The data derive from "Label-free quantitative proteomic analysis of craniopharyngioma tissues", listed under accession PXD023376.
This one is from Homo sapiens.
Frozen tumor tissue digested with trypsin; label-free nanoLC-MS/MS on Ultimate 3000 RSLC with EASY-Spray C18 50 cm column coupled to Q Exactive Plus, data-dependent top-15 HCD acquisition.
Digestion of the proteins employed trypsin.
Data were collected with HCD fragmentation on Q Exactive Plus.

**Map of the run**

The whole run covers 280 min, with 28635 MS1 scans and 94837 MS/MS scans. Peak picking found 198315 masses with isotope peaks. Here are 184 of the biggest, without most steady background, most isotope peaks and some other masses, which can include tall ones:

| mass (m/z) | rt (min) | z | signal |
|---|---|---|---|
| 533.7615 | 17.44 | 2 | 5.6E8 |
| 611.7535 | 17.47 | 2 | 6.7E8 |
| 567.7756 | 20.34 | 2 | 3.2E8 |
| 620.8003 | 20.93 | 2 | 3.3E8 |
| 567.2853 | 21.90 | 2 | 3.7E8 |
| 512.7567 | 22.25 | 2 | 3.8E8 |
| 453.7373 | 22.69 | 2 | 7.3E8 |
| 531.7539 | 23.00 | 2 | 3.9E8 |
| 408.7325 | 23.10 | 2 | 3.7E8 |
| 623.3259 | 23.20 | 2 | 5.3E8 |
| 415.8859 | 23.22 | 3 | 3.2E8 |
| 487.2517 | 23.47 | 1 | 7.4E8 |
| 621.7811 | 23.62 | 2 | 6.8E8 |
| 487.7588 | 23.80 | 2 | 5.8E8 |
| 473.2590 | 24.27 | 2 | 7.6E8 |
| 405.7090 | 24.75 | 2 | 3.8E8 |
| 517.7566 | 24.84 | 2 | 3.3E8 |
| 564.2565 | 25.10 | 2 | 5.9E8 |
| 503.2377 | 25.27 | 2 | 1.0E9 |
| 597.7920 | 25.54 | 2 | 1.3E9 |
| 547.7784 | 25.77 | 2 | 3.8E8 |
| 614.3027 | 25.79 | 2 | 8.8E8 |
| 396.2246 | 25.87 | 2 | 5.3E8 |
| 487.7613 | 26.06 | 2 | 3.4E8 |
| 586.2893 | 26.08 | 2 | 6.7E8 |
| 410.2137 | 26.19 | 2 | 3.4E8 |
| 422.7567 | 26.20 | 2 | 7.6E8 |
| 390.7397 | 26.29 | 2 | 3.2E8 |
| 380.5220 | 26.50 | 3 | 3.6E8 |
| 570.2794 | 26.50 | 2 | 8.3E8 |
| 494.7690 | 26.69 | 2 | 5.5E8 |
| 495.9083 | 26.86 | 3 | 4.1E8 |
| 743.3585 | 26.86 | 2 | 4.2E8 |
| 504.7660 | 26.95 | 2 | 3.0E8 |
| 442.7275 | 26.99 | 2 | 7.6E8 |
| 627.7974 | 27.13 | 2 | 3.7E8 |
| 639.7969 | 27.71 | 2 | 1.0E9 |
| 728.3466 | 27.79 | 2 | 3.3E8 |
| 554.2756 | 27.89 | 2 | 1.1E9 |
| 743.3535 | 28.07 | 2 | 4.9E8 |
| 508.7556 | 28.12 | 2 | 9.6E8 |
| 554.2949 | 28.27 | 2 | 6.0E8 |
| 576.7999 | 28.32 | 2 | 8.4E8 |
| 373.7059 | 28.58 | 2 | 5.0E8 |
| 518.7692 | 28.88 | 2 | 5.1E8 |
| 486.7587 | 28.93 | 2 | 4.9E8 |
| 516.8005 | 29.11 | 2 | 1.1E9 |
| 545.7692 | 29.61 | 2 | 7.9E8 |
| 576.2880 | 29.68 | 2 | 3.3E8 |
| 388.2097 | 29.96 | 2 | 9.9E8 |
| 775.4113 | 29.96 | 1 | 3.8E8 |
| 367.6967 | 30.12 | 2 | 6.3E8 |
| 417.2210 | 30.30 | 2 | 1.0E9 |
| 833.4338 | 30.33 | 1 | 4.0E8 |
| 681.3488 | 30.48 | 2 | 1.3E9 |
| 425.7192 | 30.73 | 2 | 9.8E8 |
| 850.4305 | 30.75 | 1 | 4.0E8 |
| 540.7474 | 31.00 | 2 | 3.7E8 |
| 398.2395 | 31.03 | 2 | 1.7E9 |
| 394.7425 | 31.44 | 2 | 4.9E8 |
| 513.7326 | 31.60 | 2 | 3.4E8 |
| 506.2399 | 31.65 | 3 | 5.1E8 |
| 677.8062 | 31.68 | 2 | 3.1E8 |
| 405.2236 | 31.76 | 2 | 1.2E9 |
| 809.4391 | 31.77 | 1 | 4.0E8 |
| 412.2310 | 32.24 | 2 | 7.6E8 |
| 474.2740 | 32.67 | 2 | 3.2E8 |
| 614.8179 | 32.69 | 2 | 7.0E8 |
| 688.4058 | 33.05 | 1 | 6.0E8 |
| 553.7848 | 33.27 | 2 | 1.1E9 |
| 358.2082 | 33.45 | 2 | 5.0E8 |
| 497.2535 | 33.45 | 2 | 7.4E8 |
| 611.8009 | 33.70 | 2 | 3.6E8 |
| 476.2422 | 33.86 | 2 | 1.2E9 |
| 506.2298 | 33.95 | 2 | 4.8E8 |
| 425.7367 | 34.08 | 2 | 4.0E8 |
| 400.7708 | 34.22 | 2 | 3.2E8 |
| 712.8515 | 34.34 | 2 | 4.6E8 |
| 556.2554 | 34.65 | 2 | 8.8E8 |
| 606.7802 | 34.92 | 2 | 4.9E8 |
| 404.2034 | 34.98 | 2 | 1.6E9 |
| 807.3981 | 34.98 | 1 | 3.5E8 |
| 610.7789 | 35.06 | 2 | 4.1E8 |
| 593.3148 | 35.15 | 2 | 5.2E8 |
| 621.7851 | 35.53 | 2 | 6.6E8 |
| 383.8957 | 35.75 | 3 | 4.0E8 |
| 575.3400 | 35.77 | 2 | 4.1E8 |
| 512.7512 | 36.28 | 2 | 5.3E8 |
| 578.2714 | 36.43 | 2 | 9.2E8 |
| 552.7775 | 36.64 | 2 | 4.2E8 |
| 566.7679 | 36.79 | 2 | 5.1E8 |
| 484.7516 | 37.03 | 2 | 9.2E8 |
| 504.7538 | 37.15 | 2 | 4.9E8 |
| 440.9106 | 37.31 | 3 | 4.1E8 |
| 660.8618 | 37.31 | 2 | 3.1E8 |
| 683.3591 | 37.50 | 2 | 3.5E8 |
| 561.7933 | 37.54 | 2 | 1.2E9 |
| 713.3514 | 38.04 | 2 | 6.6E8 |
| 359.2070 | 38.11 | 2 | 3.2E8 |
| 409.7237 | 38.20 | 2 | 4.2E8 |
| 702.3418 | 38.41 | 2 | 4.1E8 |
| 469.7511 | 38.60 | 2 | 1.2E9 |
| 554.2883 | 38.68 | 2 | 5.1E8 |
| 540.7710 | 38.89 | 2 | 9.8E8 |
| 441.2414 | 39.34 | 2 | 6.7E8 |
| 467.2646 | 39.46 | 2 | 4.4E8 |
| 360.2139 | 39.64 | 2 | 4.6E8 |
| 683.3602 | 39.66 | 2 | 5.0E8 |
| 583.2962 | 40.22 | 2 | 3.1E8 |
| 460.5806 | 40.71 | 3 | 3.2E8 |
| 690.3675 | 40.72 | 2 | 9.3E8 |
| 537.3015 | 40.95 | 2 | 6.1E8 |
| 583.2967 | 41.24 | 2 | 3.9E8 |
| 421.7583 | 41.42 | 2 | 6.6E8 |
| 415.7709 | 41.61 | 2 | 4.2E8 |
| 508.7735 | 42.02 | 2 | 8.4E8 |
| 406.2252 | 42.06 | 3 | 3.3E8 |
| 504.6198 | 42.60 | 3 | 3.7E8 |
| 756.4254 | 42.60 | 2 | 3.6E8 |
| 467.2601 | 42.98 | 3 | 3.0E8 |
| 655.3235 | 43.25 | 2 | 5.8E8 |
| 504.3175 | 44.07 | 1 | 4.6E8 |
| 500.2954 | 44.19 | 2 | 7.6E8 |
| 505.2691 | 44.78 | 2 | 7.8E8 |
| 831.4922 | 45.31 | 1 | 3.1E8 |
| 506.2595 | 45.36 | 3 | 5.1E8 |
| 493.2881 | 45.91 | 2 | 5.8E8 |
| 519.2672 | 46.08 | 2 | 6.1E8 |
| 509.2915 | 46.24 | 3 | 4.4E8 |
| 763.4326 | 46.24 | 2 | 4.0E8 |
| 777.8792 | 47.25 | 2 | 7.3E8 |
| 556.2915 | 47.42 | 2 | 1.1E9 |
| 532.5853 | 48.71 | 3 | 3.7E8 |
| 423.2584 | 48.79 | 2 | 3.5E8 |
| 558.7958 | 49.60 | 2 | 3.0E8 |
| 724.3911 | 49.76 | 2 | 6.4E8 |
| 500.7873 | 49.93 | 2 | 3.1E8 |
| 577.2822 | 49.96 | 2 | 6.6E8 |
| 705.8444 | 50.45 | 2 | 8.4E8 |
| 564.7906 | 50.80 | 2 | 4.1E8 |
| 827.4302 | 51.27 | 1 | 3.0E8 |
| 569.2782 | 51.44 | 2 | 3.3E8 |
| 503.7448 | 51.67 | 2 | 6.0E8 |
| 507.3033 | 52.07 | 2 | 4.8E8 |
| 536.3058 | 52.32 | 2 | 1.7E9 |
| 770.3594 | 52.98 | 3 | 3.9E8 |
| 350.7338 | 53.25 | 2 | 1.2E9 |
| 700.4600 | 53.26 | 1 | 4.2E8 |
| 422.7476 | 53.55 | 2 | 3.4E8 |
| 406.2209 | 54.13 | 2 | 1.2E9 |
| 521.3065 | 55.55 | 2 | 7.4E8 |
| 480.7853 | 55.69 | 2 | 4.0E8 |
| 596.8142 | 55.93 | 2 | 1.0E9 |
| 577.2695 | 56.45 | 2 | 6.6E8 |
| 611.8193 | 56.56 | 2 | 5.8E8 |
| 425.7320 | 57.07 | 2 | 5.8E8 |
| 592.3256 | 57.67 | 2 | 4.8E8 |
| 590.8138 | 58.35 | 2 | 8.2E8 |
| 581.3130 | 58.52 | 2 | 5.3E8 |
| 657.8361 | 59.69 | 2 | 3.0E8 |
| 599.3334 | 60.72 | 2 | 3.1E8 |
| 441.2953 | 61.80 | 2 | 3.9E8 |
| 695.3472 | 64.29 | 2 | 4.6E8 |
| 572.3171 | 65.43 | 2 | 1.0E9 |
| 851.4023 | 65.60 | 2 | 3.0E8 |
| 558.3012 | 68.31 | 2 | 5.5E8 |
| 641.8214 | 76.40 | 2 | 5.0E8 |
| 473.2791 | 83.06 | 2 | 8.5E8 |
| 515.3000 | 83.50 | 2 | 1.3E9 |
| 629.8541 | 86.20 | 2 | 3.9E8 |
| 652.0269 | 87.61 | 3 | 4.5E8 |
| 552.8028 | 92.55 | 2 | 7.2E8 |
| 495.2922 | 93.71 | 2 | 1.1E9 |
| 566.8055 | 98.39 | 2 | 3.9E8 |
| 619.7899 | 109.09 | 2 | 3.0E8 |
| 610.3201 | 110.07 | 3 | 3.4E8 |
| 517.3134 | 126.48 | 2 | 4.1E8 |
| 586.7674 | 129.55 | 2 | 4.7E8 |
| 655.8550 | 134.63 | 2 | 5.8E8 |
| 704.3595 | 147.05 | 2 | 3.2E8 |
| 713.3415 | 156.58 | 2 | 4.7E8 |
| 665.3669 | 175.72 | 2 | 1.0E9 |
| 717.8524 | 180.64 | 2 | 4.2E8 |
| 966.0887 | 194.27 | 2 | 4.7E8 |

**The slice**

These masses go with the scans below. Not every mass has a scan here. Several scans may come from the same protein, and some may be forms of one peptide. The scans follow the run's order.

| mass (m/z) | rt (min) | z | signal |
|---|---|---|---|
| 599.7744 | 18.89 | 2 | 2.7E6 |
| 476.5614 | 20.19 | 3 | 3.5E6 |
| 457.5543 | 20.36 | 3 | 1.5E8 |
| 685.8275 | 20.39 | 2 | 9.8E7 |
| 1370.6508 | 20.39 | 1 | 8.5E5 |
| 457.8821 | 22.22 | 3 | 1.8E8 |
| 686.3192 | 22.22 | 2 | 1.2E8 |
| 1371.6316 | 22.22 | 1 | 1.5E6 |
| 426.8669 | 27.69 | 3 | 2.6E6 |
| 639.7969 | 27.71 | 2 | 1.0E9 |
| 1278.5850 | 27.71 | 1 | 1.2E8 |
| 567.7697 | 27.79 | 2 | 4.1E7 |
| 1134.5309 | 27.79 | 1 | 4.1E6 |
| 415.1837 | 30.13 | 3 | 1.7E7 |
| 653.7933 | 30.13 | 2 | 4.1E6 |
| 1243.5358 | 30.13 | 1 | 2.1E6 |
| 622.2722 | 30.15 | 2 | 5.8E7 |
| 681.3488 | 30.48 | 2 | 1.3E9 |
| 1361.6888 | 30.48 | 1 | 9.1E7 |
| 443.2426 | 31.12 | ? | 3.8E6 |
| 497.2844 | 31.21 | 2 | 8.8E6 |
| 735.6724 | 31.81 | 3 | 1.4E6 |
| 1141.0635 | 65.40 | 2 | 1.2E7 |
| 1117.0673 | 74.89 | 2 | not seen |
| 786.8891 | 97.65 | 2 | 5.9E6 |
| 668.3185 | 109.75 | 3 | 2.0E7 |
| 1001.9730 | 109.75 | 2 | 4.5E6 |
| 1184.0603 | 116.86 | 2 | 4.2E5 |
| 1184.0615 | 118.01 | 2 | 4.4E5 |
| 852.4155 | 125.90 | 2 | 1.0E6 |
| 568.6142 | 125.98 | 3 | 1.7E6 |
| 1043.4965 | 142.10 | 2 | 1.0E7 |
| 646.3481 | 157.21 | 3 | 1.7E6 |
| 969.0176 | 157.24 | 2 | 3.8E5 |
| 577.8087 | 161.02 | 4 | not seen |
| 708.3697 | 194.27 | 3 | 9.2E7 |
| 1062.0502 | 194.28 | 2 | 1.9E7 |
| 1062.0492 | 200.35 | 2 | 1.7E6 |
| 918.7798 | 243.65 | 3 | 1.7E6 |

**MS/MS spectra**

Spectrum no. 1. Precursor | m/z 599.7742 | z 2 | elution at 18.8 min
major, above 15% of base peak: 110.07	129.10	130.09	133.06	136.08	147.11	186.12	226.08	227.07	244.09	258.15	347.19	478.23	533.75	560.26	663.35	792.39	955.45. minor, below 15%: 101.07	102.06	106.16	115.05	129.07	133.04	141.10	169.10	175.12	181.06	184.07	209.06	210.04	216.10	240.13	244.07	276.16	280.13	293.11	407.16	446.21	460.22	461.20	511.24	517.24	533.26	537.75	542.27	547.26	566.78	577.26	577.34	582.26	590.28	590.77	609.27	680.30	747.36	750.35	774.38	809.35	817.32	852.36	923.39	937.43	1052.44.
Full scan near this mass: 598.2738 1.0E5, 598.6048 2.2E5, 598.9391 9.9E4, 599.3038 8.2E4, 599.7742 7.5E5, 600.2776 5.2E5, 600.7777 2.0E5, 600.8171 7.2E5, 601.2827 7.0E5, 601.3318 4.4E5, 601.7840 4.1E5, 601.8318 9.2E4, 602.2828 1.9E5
Explained peaks: 147.11 y1; 276.16 y2; 347.19 y3; 478.23 y4; 663.35 y5; 792.39 y6; 955.45 y7; 542.27 y8^2; 244.09 b2; 407.16 b3; 852.36 b6; 923.39 b7; 1052.44 b8; 129.10 y1-18; 130.09 y1-17; 258.15 y2-18; 460.22 y4-18; 461.20 y4-17; 774.38 y6-18; 937.43 y7-18; 533.26 y8-18^2; 533.75 y8-17^2; 226.08 b2-18; 227.07 b2-17; 216.10 a2; 590.77 precursor-18^2; 293.11 int YE; 446.21 int EK[Carbamidomethyl]M; 517.24 int EK[Carbamidomethyl]MA; 609.27 int YEK[Carbamidomethyl]M; 101.07 imm Q; 102.06 imm E; 136.08 imm Y
Candidate peptides: {"DQYEK[Carbamidomethyl]MAEK": "likely"}
Source protein: Keratin, type I cytoskeletal 14 (KRT14, P02533) (or a close relative), if the peptide is right

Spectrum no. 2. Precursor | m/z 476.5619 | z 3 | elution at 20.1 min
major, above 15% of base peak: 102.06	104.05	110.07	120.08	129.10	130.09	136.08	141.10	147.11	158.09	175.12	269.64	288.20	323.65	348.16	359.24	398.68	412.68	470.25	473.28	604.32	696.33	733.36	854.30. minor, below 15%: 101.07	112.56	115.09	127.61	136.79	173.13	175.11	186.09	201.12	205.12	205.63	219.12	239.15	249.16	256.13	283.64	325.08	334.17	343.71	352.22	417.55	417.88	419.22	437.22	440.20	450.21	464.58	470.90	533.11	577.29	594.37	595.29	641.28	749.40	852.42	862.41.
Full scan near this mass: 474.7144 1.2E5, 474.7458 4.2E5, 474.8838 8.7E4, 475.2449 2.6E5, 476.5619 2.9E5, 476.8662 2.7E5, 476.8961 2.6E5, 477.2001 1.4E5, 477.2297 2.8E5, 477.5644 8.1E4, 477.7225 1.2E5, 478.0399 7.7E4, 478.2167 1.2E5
Explained peaks: 175.12 y1; 288.20 y2; 359.24 y3; 473.28 y4; 604.32 y5; 733.36 y6; 862.41 y7; 437.22 b3; 219.12 b3^2; 283.64 b4^2; 348.16 b5^2; 412.68 b6^2; 158.09 y1-17; 419.22 b3-18; 102.06 imm E; 104.05 imm M; 110.07 imm H
Candidate peptides: {"KNH[Carbamidomethyl]EEEMNALR": "possible", "K[Carbamidomethyl]NHEEEMNALR": "unlikely"}
These differ only in where the modification sits.
Source protein: Keratin, type I cytoskeletal 14 (KRT14, P02533) (or a close relative), if the peptide is right

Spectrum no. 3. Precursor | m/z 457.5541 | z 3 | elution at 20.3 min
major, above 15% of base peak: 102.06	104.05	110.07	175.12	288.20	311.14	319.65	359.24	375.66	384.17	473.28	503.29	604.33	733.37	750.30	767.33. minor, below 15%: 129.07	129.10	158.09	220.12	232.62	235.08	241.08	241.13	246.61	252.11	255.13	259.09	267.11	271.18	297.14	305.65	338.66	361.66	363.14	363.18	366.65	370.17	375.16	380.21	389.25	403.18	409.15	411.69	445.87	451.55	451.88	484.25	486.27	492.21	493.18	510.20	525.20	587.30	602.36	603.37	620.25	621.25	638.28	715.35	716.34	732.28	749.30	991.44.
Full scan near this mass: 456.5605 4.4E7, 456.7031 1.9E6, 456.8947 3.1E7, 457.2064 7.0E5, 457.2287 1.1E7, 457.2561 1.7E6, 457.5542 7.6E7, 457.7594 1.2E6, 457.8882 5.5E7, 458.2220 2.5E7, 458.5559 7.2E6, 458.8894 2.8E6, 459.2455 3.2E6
Explained peaks: 175.12 y1; 288.20 y2; 359.24 y3; 473.28 y4; 604.33 y5; 733.37 y6; 991.44 y8; 380.21 b3; 255.13 b4^2; 638.28 b5; 319.65 b5^2; 767.33 b6; 384.17 b6^2; 158.09 y1-17; 271.18 y2-17; 587.30 y5-17; 715.35 y6-18; 716.34 y6-17; 363.18 b3-17; 492.21 b4-17; 246.61 b4-17^2; 621.25 b5-17; 311.14 b5-17^2; 750.30 b6-17; 375.16 b6-18^2; 375.66 b6-17^2; 451.55 precursor-18^3; 451.88 precursor-17^3; 241.08 int EE-18; 252.11 int NH; 259.09 int EE; 267.11 int HE; 102.06 imm E; 104.05 imm M; 110.07 imm H
Candidate peptides: {"KNHEEEMNALR": "confident"}
Source protein: Keratin, type I cytoskeletal 14 (KRT14, P02533) (or a close relative)

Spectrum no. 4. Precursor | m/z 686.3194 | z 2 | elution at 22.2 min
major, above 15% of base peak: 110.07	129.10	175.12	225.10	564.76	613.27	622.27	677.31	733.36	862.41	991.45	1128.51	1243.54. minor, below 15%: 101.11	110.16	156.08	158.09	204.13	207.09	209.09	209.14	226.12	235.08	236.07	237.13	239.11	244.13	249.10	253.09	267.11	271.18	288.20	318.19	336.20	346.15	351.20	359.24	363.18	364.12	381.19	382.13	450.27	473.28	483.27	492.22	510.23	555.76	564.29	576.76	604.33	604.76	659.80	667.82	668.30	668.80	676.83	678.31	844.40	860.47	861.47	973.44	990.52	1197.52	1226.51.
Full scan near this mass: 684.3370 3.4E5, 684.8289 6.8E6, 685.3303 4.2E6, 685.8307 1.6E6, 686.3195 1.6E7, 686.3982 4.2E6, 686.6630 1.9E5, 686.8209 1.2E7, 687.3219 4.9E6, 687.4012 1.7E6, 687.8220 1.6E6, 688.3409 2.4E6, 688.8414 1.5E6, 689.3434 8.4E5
Relative to scan 3, this peptide measures about 0.98 Da heavier. The peaks in common include that scan's y1, y2, y3, y4, y5, y6 and y8. Shifted by that mass: scan 3's b3 to 381.19.
Explained peaks: 175.12 y1; 288.20 y2; 359.24 y3; 473.28 y4; 604.33 y5; 733.36 y6; 862.41 y7; 991.45 y8; 1128.51 y9; 564.76 y9^2; 1243.54 y10; 622.27 y10^2; 244.13 b2; 381.19 b3; 510.23 b4; 1197.52 b10; 158.09 y1-17; 271.18 y2-17; 844.40 y7-18; 973.44 y8-18; 555.76 y9-18^2; 1226.51 y10-17; 613.27 y10-18^2; 226.12 b2-18; 363.18 b3-18; 492.22 b4-18; 101.11 a1; 677.31 precursor-18^2; 225.10 int N[Deamidated]H-28; 239.11 int HE-28; 249.10 int HE-18; 253.09 int N[Deamidated]H; 267.11 int HE; 364.12 int N[Deamidated]HE-18; 382.13 int N[Deamidated]HE; 110.07 imm H
Candidate peptides: {"KN[Deamidated]HEEEMNALR": "confident"}
Source protein: Keratin, type I cytoskeletal 14 (KRT14, P02533) (or a close relative)

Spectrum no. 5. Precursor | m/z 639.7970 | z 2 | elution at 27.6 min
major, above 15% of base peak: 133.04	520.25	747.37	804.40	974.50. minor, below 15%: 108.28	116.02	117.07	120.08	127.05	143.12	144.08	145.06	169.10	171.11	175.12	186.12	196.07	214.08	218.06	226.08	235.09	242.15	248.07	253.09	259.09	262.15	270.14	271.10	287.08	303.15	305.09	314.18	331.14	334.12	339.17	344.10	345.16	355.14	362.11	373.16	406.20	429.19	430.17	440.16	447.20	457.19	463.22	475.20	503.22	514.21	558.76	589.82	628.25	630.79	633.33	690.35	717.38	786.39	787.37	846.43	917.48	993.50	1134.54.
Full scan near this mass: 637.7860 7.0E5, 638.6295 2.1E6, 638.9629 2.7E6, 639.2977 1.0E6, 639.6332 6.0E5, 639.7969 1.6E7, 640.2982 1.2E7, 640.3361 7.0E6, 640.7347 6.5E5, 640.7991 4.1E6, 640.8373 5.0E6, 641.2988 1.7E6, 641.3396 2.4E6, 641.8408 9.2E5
Explained peaks: 175.12 y1; 262.15 y2; 406.20 y4; 463.22 y5; 520.25 y6; 633.33 y7; 690.35 y8; 747.37 y9; 804.40 y10; 917.48 y11; 974.50 y12; 1134.54 y13; 145.06 b2; 305.09 b3; 362.11 b4; 475.20 b5; 503.22 y6-17; 786.39 y10-18; 787.37 y10-17; 558.76 y13-18^2; 127.05 b2-18; 287.08 b3-18; 344.10 b4-18; 457.19 b5-18; 514.21 b6-18; 628.25 b8-18; 117.07 a2; 334.12 a4; 447.20 a5; 630.79 precursor-18^2; 143.12 int GI-28; 171.11 int GI; 218.06 int C[Carbamidomethyl]G; 248.07 int SC[Carbamidomethyl]; 331.14 int C[Carbamidomethyl]GI; 133.04 imm C(cam)
Candidate peptides: {"GSC[Carbamidomethyl]GIGGGIGGGSSR": "confident"}
Source protein: Keratin, type I cytoskeletal 14 (KRT14, P02533) (or a close relative)

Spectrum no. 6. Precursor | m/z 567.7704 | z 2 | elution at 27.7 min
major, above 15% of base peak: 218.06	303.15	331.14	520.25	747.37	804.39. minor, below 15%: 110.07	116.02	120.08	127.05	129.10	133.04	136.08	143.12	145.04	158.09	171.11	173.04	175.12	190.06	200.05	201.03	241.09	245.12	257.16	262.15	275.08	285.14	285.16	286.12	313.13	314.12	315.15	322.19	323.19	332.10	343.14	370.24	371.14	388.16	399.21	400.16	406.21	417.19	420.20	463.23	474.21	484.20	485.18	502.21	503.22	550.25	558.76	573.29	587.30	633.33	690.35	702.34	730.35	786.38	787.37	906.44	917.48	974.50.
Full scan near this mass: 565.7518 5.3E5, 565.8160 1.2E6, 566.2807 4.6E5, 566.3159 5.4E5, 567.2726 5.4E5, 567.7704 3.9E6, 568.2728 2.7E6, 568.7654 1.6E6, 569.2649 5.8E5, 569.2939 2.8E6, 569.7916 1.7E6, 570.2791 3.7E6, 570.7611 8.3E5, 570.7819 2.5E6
Against scan 5, the neutral mass is about 144.05 Da lighter. Recurring here: scan 5's y5, y6, y7, y8, y9, y10, y11 and y12. Moved by the same mass: scan 5's b4 to 218.06 (b2 here), b5 to 331.14 (b3 here).
Explained peaks: 175.12 y1; 262.15 y2; 406.21 y4; 463.23 y5; 520.25 y6; 633.33 y7; 690.35 y8; 747.37 y9; 804.39 y10; 917.48 y11; 974.50 y12; 218.06 b2; 331.14 b3; 388.16 b4; 502.21 b6; 158.09 y1-17; 245.12 y2-17; 503.22 y6-17; 730.35 y9-17; 786.38 y10-18; 787.37 y10-17; 200.05 b2-18; 313.13 b3-18; 484.20 b6-18; 133.04 a1; 190.06 a2; 303.15 a3; 474.21 a6; 558.76 precursor-18^2; 143.12 int GI-28; 171.11 int GI; 285.16 int GIGG
Candidate peptides: {"C[Carbamidomethyl]GIGGGIGGGSSR": "confident"}
Source protein: Keratin, type I cytoskeletal 14 (KRT14, P02533) (or a close relative)

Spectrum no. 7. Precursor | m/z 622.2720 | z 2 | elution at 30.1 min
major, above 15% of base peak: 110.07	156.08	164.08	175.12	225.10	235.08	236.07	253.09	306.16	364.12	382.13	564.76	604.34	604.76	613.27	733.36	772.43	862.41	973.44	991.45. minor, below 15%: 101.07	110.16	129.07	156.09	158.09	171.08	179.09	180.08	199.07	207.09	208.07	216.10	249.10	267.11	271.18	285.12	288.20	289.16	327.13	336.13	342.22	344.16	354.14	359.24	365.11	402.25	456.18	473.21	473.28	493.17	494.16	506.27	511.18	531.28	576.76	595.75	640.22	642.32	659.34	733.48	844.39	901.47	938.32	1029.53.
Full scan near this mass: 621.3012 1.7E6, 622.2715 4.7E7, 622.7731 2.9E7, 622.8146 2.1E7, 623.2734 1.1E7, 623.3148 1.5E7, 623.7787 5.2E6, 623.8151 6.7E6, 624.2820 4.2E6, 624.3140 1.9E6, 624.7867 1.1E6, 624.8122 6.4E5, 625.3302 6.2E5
Compared with scan 4, the neutral mass is about 128.09 Da lighter. Recurring here: scan 4's y1, y2, y3, y4, y6, y7, y8 and y9^2. Moved by the same mass: scan 4's b3 to 253.09 (b2 here), b4 to 382.13 (b3 here).
Explained peaks: 175.12 y1; 288.20 y2; 359.24 y3; 473.28 y4; 733.36 y6; 862.41 y7; 991.45 y8; 564.76 y9^2; 253.09 b2; 382.13 b3; 511.18 b4; 640.22 b5; 158.09 y1-17; 271.18 y2-17; 342.22 y3-17; 844.39 y7-18; 973.44 y8-18; 235.08 b2-18; 236.07 b2-17; 364.12 b3-18; 365.11 b3-17; 493.17 b4-18; 494.16 b4-17; 938.32 b8-18; 225.10 a2; 354.14 a3; 613.27 precursor-18^2; 249.10 int HE-18; 267.11 int HE; 110.07 imm H
Candidate peptides: {"N[Deamidated]HEEEMNALR": "confident"}
Source protein: Keratin, type I cytoskeletal 14 (KRT14, P02533) (or a close relative)

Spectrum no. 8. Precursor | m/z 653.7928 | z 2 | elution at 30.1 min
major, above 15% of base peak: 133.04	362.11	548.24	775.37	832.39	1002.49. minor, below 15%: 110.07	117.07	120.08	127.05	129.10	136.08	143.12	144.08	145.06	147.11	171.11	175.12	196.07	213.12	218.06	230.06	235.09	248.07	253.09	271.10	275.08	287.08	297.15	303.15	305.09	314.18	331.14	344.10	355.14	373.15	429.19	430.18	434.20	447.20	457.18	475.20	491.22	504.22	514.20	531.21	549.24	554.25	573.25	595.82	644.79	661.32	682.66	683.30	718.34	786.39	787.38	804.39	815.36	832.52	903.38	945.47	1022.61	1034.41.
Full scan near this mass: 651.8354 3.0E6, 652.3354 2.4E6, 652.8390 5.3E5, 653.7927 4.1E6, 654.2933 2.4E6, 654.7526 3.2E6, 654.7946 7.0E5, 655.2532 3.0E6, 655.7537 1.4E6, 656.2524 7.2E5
Explained peaks: 175.12 y1; 434.20 y4; 491.22 y5; 548.24 y6; 661.32 y7; 718.34 y8; 775.37 y9; 832.39 y10; 945.47 y11; 1002.49 y12; 145.06 b2; 305.09 b3; 362.11 b4; 475.20 b5; 531.21 y6-17; 815.36 y10-17; 573.25 y13-17^2; 127.05 b2-18; 287.08 b3-18; 344.10 b4-18; 457.18 b5-18; 514.20 b6-18; 117.07 a2; 447.20 a5; 644.79 precursor-18^2; 143.12 int GI-28; 171.11 int GI; 218.06 int C[Carbamidomethyl]G; 230.06 int SC[Carbamidomethyl]-18; 248.07 int SC[Carbamidomethyl]; 331.14 int C[Carbamidomethyl]GI; 133.04 imm C(cam)
Candidate peptides: {"GSC[Carbamidomethyl]GIGGGIGGGSS[Formyl]R": "possible", "GSC[Carbamidomethyl]GIGGGIGGGS[Formyl]SR": "possible"}
These differ only in where the modification sits.
Source protein: Keratin, type I cytoskeletal 14 (KRT14, P02533) (or a close relative)

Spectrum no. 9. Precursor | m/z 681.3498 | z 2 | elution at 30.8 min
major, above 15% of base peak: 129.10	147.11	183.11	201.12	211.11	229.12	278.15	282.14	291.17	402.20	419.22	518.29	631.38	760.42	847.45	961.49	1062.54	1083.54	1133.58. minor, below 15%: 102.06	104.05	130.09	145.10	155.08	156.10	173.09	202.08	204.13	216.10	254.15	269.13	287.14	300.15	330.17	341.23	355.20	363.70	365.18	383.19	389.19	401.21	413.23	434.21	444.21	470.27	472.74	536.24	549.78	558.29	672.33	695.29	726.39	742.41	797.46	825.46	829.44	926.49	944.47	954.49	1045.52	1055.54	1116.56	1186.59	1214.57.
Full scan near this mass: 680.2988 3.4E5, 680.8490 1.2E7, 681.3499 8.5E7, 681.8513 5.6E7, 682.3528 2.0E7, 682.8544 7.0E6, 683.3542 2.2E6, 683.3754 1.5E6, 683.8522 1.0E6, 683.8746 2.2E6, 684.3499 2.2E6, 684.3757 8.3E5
Explained peaks: 147.11 y1; 204.13 y2; 291.17 y3; 419.22 y4; 518.29 y5; 631.38 y6; 760.42 y7; 847.45 y8; 961.49 y9; 1062.54 y10; 1133.58 y11; 229.12 b2; 300.15 b3; 129.10 y1-18; 130.09 y1-17; 401.21 y4-18; 402.20 y4-17; 742.41 y7-18; 829.44 y8-18; 944.47 y9-17; 1045.52 y10-17; 558.29 y11-18^2; 211.11 b2-18; 282.14 b3-18; 383.19 b4-18; 102.06 a1; 201.12 a2; 145.10 int AT-28; 155.08 int AT-18; 173.09 int AT; 202.08 int NS; 216.10 int TN; 269.13 int ATN-18; 287.14 int ATN; 330.17 int SEL; 444.21 int NSEL
Candidate peptides: {"EVATNSELVQSGK": "confident"}
Source protein: Keratin, type I cytoskeletal 14 (KRT14, P02533) (or a close relative)

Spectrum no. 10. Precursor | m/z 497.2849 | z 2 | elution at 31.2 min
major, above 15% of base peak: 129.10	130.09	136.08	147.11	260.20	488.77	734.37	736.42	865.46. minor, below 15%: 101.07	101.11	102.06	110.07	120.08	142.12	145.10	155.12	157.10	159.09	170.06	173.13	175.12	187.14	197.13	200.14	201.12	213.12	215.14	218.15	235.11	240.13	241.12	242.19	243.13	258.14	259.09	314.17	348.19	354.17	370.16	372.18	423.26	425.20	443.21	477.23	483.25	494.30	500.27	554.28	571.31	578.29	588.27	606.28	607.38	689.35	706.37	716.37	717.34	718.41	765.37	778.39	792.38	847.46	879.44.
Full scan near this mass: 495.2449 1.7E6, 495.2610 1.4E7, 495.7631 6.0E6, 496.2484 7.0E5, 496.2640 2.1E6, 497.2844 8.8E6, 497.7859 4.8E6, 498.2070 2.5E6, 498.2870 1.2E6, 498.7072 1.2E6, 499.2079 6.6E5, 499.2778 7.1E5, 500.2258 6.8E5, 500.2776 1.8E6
Explained peaks: 147.11 y1; 260.20 y2; 423.26 y3; 494.30 y4; 607.38 y5; 736.42 y6; 865.46 y7; 258.14 b2; 500.27 b4; 571.31 b5; 734.37 b6; 847.46 b7; 129.10 y1-18; 130.09 y1-17; 242.19 y2-18; 718.41 y6-18; 240.13 b2-18; 241.12 b2-17; 370.16 b3-17; 483.25 b4-17; 554.28 b5-17; 716.37 b6-18; 717.34 b6-17; 101.11 a1; 706.37 a6; 488.77 precursor-17^2; 215.14 int EL-28; 235.11 int AY; 243.13 int EL; 259.09 int EE; 314.17 int ELA; 348.19 int LAY; 354.17 int EEL-18; 372.18 int EEL; 443.21 int EELA; 477.23 int ELAY; 102.06 imm E; 136.08 imm Y
Candidate peptides: {"KEELAYLK": "confident"}
Source protein: Keratin, type I cytoskeletal 14 (KRT14, P02533) (or a close relative)

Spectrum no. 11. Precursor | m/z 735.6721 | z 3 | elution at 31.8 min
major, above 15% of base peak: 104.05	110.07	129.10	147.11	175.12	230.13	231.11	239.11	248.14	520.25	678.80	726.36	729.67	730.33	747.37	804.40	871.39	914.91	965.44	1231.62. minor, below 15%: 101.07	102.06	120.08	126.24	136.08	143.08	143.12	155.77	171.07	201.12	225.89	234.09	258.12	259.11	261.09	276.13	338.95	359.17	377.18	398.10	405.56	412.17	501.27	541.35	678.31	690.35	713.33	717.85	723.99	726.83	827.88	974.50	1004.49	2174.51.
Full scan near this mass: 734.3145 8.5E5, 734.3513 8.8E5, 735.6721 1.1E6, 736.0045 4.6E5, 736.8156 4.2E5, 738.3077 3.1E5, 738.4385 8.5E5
Compared with scan 5, this peptide measures about 926.42 Da heavier. The peaks in common include that scan's y1, y6, y8, y9, y10 and y12.
Explained peaks: 175.12 y1; 520.25 y6; 690.35 y8; 747.37 y9; 804.40 y10; 974.50 y12; 827.88 y19^2; 871.39 y20^2; 914.91 y21^2; 965.44 y22^2; 276.13 b2; 377.18 b3; 258.12 b2-18; 259.11 b2-17; 359.17 b3-18; 101.07 a1; 248.14 a2; 729.67 precursor-18^3; 104.05 imm M; 120.08 imm F
Candidate peptides: {"QFTSSSSMKGSCGIGGGIGGGSSR": "probable"}
Source protein: Keratin, type I cytoskeletal 14 (KRT14, P02533) (or a close relative)

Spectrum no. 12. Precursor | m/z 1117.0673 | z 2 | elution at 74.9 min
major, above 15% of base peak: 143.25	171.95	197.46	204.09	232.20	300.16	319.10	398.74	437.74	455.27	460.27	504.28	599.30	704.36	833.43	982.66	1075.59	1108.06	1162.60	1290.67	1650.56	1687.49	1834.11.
Explained peaks: 504.28 y4; 833.43 y7; 1075.59 y9; 1162.60 y10; 1290.67 y11; 300.16 b3; 1108.06 precursor-18^2
Candidate peptides: {"EVATNSELVQSGK[Carbamidomethyl]SEISELR": "possible"}
Source protein: Keratin, type I cytoskeletal 14 (KRT14, P02533) (or a close relative), if the peptide is right

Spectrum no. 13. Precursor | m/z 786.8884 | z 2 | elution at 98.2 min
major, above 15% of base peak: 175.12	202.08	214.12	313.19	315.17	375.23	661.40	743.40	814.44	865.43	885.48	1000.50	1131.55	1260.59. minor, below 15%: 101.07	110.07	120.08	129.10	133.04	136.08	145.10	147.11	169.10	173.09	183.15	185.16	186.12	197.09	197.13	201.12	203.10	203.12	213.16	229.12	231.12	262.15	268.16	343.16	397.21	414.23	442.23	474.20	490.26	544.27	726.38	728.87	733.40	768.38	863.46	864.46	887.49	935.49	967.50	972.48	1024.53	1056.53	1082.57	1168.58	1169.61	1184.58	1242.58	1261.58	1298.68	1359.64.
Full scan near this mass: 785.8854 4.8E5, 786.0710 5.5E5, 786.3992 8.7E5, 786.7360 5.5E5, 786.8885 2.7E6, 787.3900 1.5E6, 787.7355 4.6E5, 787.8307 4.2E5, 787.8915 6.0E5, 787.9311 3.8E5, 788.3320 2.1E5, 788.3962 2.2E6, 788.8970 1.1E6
Explained peaks: 175.12 y1; 262.15 y2; 375.23 y3; 490.26 y4; 743.40 y7; 814.44 y8; 885.48 y9; 1000.50 y10; 1131.55 y11; 1260.59 y12; 214.12 b2; 313.19 b3; 442.23 b4; 726.38 y7-17; 1242.58 y12-18; 197.09 b2-17; 186.12 a2; 414.23 a4; 169.10 int AP; 201.12 int LS; 229.12 int VE; 343.16 int NVE; 474.20 int NVEM
Candidate peptides: {"VNVEMDAAPGVDLSR": "confident"}
Source protein: Keratin, type I cytoskeletal 14 (KRT14, P02533) (or a close relative)

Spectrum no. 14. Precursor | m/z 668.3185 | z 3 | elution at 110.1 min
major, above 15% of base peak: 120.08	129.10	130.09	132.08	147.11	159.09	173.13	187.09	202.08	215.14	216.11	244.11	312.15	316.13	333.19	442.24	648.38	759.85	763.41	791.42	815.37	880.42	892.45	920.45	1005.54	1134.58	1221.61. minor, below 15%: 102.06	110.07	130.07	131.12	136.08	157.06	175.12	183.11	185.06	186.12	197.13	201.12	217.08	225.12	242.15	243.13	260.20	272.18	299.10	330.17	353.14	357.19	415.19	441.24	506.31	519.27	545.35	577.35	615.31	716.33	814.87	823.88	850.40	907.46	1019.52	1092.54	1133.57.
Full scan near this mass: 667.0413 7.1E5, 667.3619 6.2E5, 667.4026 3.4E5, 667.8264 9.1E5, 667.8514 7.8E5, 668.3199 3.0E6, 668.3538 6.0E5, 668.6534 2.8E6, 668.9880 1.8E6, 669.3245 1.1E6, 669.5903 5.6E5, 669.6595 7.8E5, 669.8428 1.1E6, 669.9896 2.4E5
Explained peaks: 147.11 y1; 333.19 y2; 519.27 y3; 907.46 y7; 1092.54 y9; 615.31 y10^2; 716.33 y12^2; 759.85 y13^2; 823.88 y14^2; 880.42 y15^2; 244.11 b2; 357.19 b3; 129.10 y1-18; 130.09 y1-17; 814.87 y14-18^2; 815.37 y14-17^2; 216.11 a2; 110.07 imm H; 159.09 imm W
Candidate peptides: {"GWLQSSDHGQTSSLWWK": "confident"}
Source protein: p53 apoptosis effector related to PMP-22 (PERP, Q96FX8)

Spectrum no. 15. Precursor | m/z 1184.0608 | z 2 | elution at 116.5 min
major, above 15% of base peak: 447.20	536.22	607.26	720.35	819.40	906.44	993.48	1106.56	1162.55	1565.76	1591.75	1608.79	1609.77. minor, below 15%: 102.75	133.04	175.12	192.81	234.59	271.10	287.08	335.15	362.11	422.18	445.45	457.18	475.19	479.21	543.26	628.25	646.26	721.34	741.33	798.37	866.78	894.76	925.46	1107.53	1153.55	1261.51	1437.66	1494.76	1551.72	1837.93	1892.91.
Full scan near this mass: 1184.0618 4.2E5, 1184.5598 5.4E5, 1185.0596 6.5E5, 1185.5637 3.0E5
Against scan 5, this peptide measures about 1088.53 Da heavier. Shared peaks include that scan's b4, b5 and y1. Shifted by that mass: scan 5's y4 to 1494.76 (y15 here), y6 to 1608.79 (y17 here), y10 to 1892.91 (y21 here).
Explained peaks: 175.12 y1; 335.15 y2; 422.18 y3; 479.21 y4; 536.22 y5; 607.26 y6; 720.35 y7; 819.40 y8; 906.44 y9; 993.48 y10; 1106.56 y11; 1494.76 y15; 1608.79 y17; 1892.91 y21; 362.11 b4; 475.19 b5; 646.26 b8; 1591.75 y17-17; 287.08 b3-18; 457.18 b5-18; 628.25 b8-18; 741.33 b9-18; 798.37 b10-18; 447.20 a5; 133.04 imm C(cam)
Candidate peptides: {"GSC[Carbamidomethyl]GIGGGIGGGSSR[Deamidated]ISSVLAGGSC[Carbamidomethyl]R": "probable"}
Source protein: Keratin, type I cytoskeletal 14 (KRT14, P02533) (or a close relative)

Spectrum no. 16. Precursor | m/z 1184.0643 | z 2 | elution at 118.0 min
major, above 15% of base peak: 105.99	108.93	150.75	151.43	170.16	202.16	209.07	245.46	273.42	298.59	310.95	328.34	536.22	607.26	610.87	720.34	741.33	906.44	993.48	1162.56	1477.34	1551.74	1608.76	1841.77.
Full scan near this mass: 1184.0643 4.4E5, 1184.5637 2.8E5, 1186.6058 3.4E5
Explained peaks: 536.22 y5; 607.26 y6; 720.34 y7; 906.44 y9; 993.48 y10; 741.33 b9-18
Candidate peptides: {"GSC[Carbamidomethyl]GIGGGIGGGSSRISSVLAGGSC[Carbamidomethyl]R via the M+1 peak": "possible"}
Source protein: Keratin, type I cytoskeletal 14 (KRT14, P02533) (or a close relative), if the peptide is right

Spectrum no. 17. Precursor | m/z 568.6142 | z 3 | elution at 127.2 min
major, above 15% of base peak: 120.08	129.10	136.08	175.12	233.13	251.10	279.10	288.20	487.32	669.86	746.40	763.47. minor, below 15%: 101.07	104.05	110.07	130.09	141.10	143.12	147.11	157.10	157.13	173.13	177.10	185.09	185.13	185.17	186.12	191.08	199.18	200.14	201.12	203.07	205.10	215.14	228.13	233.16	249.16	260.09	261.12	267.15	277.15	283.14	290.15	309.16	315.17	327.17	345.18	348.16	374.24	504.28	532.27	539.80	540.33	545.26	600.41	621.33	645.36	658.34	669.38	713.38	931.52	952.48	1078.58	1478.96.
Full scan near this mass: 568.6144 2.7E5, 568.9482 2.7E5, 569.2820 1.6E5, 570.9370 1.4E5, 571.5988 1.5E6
Explained peaks: 175.12 y1; 288.20 y2; 532.27 y4; 645.36 y5; 746.40 y6; 931.52 y7; 1078.58 y8; 539.80 y8^2; 621.33 y9^2; 669.86 y10^2; 713.38 y11^2; 279.10 b2; 251.10 a2; 157.10 int SP-28; 185.09 int SP; 215.14 int TI; 233.13 int PY-28; 261.12 int PY; 348.16 int YSP; 120.08 imm F; 136.08 imm Y
Candidate peptides: {"DYSPYFK[Carbamidomethyl]TIEDLR": "probable"}
Source protein: Keratin, type I cytoskeletal 14 (KRT14, P02533) (or a close relative)

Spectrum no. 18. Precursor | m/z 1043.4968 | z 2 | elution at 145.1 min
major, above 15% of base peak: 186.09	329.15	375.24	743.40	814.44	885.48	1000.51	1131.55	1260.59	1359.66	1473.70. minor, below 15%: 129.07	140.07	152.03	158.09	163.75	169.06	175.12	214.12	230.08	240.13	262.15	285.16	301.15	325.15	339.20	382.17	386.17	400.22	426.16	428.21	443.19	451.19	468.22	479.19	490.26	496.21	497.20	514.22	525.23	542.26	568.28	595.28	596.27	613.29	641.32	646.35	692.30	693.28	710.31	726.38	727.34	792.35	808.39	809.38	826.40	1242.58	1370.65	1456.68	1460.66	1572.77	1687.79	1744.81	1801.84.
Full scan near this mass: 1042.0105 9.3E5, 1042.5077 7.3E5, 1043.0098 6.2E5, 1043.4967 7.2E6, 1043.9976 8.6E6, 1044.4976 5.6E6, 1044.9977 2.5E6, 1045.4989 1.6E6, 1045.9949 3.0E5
Relative to scan 13, the neutral mass is about 513.22 Da heavier. Recurring here: scan 13's y3, y4, y7, y8, y9, y10, y11 and y12. Shifted by that mass: that scan's b2 to 727.34 (b8 here), b3 to 826.40 (b9 here).
Explained peaks: 175.12 y1; 262.15 y2; 375.24 y3; 490.26 y4; 646.35 y6; 743.40 y7; 814.44 y8; 885.48 y9; 1000.51 y10; 1131.55 y11; 1260.59 y12; 1359.66 y13; 1473.70 y14; 1572.77 y15; 1687.79 y16; 1744.81 y17; 1801.84 y18; 186.09 b2; 285.16 b3; 514.22 b6; 613.29 b7; 727.34 b8; 826.40 b9; 726.38 y7-17; 1242.58 y12-18; 1456.68 y14-17; 169.06 b2-17; 325.15 b4-17; 382.17 b5-17; 496.21 b6-18; 497.20 b6-17; 595.28 b7-18; 596.27 b7-17; 710.31 b8-17; 808.39 b9-18; 809.38 b9-17; 158.09 a2; 214.12 int VN; 230.08 int GGD; 240.13 int AAP; 329.15 int DVN; 386.17 int GDVN; 428.21 int DVNV
Candidate peptides: {"GQVGGDVNVEMDAAPGVDLSR": "confident"}
Source protein: Keratin, type I cytoskeletal 14 (KRT14, P02533) (or a close relative)

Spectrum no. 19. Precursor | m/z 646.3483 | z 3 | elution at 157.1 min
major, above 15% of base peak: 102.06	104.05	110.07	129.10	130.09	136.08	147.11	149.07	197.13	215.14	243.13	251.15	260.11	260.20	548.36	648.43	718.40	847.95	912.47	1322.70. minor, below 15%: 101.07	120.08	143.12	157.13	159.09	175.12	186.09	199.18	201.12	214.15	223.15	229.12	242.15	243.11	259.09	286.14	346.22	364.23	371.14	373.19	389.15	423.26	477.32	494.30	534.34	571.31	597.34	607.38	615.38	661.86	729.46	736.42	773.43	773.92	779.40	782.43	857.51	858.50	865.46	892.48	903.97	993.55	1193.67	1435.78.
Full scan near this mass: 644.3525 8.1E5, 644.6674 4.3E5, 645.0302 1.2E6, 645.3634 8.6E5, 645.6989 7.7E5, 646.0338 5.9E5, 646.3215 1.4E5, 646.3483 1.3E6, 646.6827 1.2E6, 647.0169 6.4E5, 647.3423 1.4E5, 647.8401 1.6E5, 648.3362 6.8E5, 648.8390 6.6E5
Compared with scan 10, the neutral mass is about 943.47 Da heavier. Shared peaks include that scan's y1, y2, y3, y4, y5, y6 and y7.
Explained peaks: 147.11 y1; 260.20 y2; 423.26 y3; 494.30 y4; 607.38 y5; 736.42 y6; 865.46 y7; 993.55 y8; 1193.67 y10; 597.34 y10^2; 1322.70 y11; 661.86 y11^2; 718.40 y12^2; 782.43 y13^2; 847.95 y14^2; 912.47 y15^2; 243.13 b2; 129.10 y1-18; 130.09 y1-17; 773.43 y13-18^2; 773.92 y13-17^2; 903.97 y15-17^2; 215.14 a2; 201.12 int SL; 214.15 int QI-28; 242.15 int QI; 259.09 int EE; 260.11 int MQ; 371.14 int EMQ-18; 389.15 int EMQ; 101.07 imm Q; 102.06 imm E; 104.05 imm M; 136.08 imm Y
Candidate peptides: {"LEMQIESLKEELAYLK": "confident"}
Source protein: Keratin, type I cytoskeletal 14 (KRT14, P02533) (or a close relative)

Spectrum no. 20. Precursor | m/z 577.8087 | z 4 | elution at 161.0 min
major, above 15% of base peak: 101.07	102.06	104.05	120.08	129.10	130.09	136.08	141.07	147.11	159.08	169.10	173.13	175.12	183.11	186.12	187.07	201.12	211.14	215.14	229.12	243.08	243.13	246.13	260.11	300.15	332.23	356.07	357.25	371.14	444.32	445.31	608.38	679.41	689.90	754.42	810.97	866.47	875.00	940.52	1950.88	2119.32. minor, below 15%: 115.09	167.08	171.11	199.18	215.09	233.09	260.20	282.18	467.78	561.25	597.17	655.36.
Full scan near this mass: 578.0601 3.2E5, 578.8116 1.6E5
Explained peaks: 147.11 y1; 332.23 y2; 445.31 y3; 608.38 y4; 679.41 y5; 689.90 y11^2; 754.42 y12^2; 810.97 y13^2; 875.00 y14^2; 940.52 y15^2; 187.07 b2; 300.15 b3; 129.10 y1-18; 130.09 y1-17; 866.47 y14-17^2; 159.08 a2; 101.07 imm Q; 102.06 imm E; 104.05 imm M; 136.08 imm Y
Candidate peptides: {"ADLEMQIESLKEELAYLK[Carbamidomethyl]K": "probable"}
Source protein: Keratin, type I cytoskeletal 14 (KRT14, P02533) (or a close relative)

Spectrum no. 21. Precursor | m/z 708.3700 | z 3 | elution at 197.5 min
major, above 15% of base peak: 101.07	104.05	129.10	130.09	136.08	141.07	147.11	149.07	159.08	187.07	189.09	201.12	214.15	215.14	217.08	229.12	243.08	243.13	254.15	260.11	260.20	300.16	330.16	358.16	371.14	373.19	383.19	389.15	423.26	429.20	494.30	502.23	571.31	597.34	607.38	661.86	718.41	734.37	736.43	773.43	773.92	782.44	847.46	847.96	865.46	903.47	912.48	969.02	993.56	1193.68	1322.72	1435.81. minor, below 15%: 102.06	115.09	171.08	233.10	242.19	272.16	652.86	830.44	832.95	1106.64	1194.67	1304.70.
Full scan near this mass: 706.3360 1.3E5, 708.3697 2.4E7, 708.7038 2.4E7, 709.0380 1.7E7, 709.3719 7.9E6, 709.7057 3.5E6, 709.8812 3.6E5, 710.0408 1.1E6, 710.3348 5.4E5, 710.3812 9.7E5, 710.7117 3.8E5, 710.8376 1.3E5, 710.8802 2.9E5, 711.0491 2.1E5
Compared with scan 20, this peptide measures about 185.12 Da lighter. The peaks in common include scan 20's b2, b3 and y1. Shifted by that mass, divided by the ion's charge: scan 20's y3 to 260.20 (y2 here), y4 to 423.26 (y3 here), y5 to 494.30 (y4 here), y11^2 to 597.34 (y10^2 here), y12^2 to 661.86 (y11^2 here).
Explained peaks: 147.11 y1; 260.20 y2; 423.26 y3; 494.30 y4; 607.38 y5; 736.43 y6; 865.46 y7; 993.56 y8; 1106.64 y9; 1193.68 y10; 597.34 y10^2; 1322.72 y11; 661.86 y11^2; 1435.81 y12; 718.41 y12^2; 782.44 y13^2; 847.96 y14^2; 912.48 y15^2; 969.02 y16^2; 187.07 b2; 300.16 b3; 429.20 b4; 129.10 y1-18; 130.09 y1-17; 242.19 y2-18; 847.46 y7-18; 652.86 y11-18^2; 773.43 y13-18^2; 773.92 y13-17^2; 903.47 y15-18^2; 159.08 a2; 272.16 a3; 189.09 int ES-28; 201.12 int SL; 215.14 int LE-28; 217.08 int ES; 229.12 int DL; 243.13 int LE; 260.11 int MQ; 330.16 int IES; 358.16 int DLE; 371.14 int EMQ-18; 373.19 int MQI; 389.15 int EMQ; 502.23 int LEMQ; 101.07 imm Q; 102.06 imm E; 104.05 imm M; 136.08 imm Y
Candidate peptides: {"ADLEMQIESLKEELAYLK": "confident"}
Source protein: Keratin, type I cytoskeletal 14 (KRT14, P02533) (or a close relative)

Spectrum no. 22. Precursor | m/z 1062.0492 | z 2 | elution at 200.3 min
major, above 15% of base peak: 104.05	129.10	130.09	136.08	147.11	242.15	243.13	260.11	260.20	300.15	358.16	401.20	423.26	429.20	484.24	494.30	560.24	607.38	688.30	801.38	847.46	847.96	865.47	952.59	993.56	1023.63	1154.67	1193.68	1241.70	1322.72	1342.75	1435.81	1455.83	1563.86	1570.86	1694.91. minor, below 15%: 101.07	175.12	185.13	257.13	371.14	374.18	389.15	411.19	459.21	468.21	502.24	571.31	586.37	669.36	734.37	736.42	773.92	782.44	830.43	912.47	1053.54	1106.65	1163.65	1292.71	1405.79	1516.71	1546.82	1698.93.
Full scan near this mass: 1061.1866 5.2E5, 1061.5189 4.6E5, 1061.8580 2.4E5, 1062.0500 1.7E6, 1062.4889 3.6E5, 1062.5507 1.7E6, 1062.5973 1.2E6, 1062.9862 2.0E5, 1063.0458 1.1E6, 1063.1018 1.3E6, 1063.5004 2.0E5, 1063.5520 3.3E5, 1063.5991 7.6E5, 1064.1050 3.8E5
The same neutral mass as scan 21, in a different charge state, but 3 min later. The peaks in common include that scan's y8, y9, y10, y11, y12, y13^2, y14^2 and y15^2.
Explained peaks: 147.11 y1; 260.20 y2; 423.26 y3; 494.30 y4; 607.38 y5; 736.42 y6; 865.47 y7; 993.56 y8; 1106.65 y9; 1193.68 y10; 1322.72 y11; 1435.81 y12; 1563.86 y13; 782.44 y13^2; 1694.91 y14; 847.96 y14^2; 912.47 y15^2; 300.15 b3; 429.20 b4; 560.24 b5; 688.30 b6; 801.38 b7; 1516.71 b13; 129.10 y1-18; 130.09 y1-17; 847.46 y7-18; 773.92 y13-17^2; 411.19 b4-18; 401.20 a4; 1053.54 precursor-17^2; 242.15 int QI; 243.13 int LE; 260.11 int MQ; 358.16 int DLE; 371.14 int EMQ-18; 374.18 int LEM; 389.15 int EMQ; 502.24 int LEMQ; 101.07 imm Q; 104.05 imm M; 136.08 imm Y
Candidate peptides: {"ADLEMQIESLKEELAYLK": "confident"}
Source protein: Keratin, type I cytoskeletal 14 (KRT14, P02533) (or a close relative)
Apparently also in the isolation window: LALQQDLTSMAPGLVIQAVR (2+), giving 175.12 y1; 185.13 b2; 586.37 y5; 669.36 b6; 952.59 y9; 1023.63 y10; 1154.67 y11; 1241.70 y12; 1342.75 y13; 1455.83 y14; 1570.86 y15; 1698.93 y16

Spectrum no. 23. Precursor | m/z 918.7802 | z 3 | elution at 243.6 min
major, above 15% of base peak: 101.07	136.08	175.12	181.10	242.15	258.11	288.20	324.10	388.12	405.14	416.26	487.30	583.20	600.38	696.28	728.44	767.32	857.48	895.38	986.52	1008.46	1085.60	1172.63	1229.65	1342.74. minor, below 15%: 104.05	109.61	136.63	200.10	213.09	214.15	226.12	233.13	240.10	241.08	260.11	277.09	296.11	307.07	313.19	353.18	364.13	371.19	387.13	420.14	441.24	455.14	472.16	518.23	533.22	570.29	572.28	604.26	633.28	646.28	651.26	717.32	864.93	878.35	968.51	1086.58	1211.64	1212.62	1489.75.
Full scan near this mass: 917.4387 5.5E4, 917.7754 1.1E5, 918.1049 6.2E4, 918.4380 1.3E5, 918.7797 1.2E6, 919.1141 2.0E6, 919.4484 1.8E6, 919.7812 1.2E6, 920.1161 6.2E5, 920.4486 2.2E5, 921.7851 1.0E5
Explained peaks: 175.12 y1; 288.20 y2; 416.26 y3; 487.30 y4; 600.38 y5; 728.44 y6; 857.48 y7; 986.52 y8; 1085.60 y9; 1172.63 y10; 1229.65 y11; 1342.74 y12; 1086.58 y19^2; 324.10 b2; 455.14 b3; 583.20 b4; 696.28 b5; 767.32 b6; 895.38 b7; 1008.46 b8; 968.51 y8-18; 1211.64 y11-18; 1212.62 y11-17; 864.93 y15-18^2; 878.35 b7-17; 296.11 a2; 200.10 int AQ; 214.15 int QL-28; 240.10 int QE-18; 242.15 int QL; 258.11 int QE; 260.11 int MQ; 277.09 int EM[Oxidation]; 313.19 int QLA; 353.18 int IQE-18; 371.19 int IQE; 387.13 int QEM[Oxidation]-18; 405.14 int QEM[Oxidation]; 420.14 int C[Carbamidomethyl]MQ; 441.24 int QLAQ; 518.23 int IQEM[Oxidation]; 533.22 int C[Carbamidomethyl]MQL; 101.07 imm Q; 104.05 imm M; 136.08 imm Y
Candidate peptides: {"YC[Carbamidomethyl]MQLAQIQEM[Oxidation]IGSVEEQLAQLR": "confident"}
Source protein: Keratin, type I cytoskeletal 14 (KRT14, P02533) (or a close relative)

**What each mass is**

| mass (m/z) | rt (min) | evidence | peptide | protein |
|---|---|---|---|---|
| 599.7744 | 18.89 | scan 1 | DQYEK[Carbamidomethyl]MAEK (uncertain) | KRT14 (or a close relative), if the peptide is right |
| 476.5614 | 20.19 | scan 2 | KNH[Carbamidomethyl]EEEMNALR (uncertain) | KRT14 (or a close relative), if the peptide is right |
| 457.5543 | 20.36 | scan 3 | KNHEEEMNALR | KRT14 (or a close relative) |
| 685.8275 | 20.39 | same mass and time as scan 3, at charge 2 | KNHEEEMNALR | KRT14 (or a close relative) |
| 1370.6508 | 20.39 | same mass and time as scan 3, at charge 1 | KNHEEEMNALR | KRT14 (or a close relative) |
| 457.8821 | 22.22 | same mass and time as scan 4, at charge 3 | KN[Deamidated]HEEEMNALR | KRT14 (or a close relative) |
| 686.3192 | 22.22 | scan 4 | KN[Deamidated]HEEEMNALR | KRT14 (or a close relative) |
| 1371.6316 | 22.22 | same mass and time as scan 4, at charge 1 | KN[Deamidated]HEEEMNALR | KRT14 (or a close relative) |
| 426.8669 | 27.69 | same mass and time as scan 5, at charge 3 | GSC[Carbamidomethyl]GIGGGIGGGSSR | KRT14 (or a close relative) |
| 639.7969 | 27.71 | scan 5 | GSC[Carbamidomethyl]GIGGGIGGGSSR | KRT14 (or a close relative) |
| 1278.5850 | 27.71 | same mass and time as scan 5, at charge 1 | GSC[Carbamidomethyl]GIGGGIGGGSSR | KRT14 (or a close relative) |
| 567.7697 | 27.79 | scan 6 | C[Carbamidomethyl]GIGGGIGGGSSR | KRT14 (or a close relative) |
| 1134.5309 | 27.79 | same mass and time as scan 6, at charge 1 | C[Carbamidomethyl]GIGGGIGGGSSR | KRT14 (or a close relative) |
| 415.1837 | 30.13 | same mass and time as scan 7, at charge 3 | N[Deamidated]HEEEMNALR | KRT14 (or a close relative) |
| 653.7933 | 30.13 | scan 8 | GSC[Carbamidomethyl]GIGGGIGGGSS[Formyl]R (site uncertain) | KRT14 (or a close relative) |
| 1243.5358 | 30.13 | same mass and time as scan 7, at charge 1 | N[Deamidated]HEEEMNALR | KRT14 (or a close relative) |
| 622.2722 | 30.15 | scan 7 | N[Deamidated]HEEEMNALR | KRT14 (or a close relative) |
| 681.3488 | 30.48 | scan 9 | EVATNSELVQSGK | KRT14 (or a close relative) |
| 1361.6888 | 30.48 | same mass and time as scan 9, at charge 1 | EVATNSELVQSGK | KRT14 (or a close relative) |
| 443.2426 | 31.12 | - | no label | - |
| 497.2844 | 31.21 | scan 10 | KEELAYLK | KRT14 (or a close relative) |
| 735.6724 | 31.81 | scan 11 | QFTSSSSMKGSCGIGGGIGGGSSR | KRT14 (or a close relative) |
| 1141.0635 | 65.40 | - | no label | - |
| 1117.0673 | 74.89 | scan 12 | EVATNSELVQSGK[Carbamidomethyl]SEISELR (only a guess) | KRT14 (or a close relative), if the peptide is right |
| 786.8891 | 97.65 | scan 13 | VNVEMDAAPGVDLSR | KRT14 (or a close relative) |
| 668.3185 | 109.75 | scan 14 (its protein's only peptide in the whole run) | GWLQSSDHGQTSSLWWK | PERP (rests on one peptide) |
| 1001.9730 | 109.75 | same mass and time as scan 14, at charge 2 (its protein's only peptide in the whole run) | GWLQSSDHGQTSSLWWK | PERP (rests on one peptide) |
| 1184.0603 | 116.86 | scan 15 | GSC[Carbamidomethyl]GIGGGIGGGSSR[Deamidated]ISSVLAGGSC[Carbamidomethyl]R | KRT14 (or a close relative) |
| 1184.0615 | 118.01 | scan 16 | GSC[Carbamidomethyl]GIGGGIGGGSSRISSVLAGGSC[Carbamidomethyl]R via the M+1 peak (uncertain) | KRT14 (or a close relative), if the peptide is right |
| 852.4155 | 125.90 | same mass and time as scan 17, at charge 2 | DYSPYFK[Carbamidomethyl]TIEDLR | KRT14 (or a close relative) |
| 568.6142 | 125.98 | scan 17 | DYSPYFK[Carbamidomethyl]TIEDLR | KRT14 (or a close relative) |
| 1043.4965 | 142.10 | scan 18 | GQVGGDVNVEMDAAPGVDLSR | KRT14 (or a close relative) |
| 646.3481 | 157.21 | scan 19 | LEMQIESLKEELAYLK | KRT14 (or a close relative) |
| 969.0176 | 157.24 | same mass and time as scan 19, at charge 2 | LEMQIESLKEELAYLK | KRT14 (or a close relative) |
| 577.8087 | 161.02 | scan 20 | ADLEMQIESLKEELAYLK[Carbamidomethyl]K | KRT14 (or a close relative) |
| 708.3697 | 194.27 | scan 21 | ADLEMQIESLKEELAYLK | KRT14 (or a close relative) |
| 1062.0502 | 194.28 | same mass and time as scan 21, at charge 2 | ADLEMQIESLKEELAYLK | KRT14 (or a close relative) |
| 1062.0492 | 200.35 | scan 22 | ADLEMQIESLKEELAYLK | KRT14 (or a close relative) |
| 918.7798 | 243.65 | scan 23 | YC[Carbamidomethyl]MQLAQIQEM[Oxidation]IGSVEEQLAQLR | KRT14 (or a close relative) |

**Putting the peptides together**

- Scans 3, 4, 5, 6, 7, 8, 9, 10, 11, 13, 15, 17, 18, 19, 20, 21, 22 and 23: 15 peptides of Keratin, type I cytoskeletal 14 (KRT14, P02533). These scans cover residues 7-41, 161-173, 233-282, 316-328 and 366-388 of its 472 residues. 10 of the peptides could also come from a close relative. Scans 1, 2, 12 and 16 may belong here too.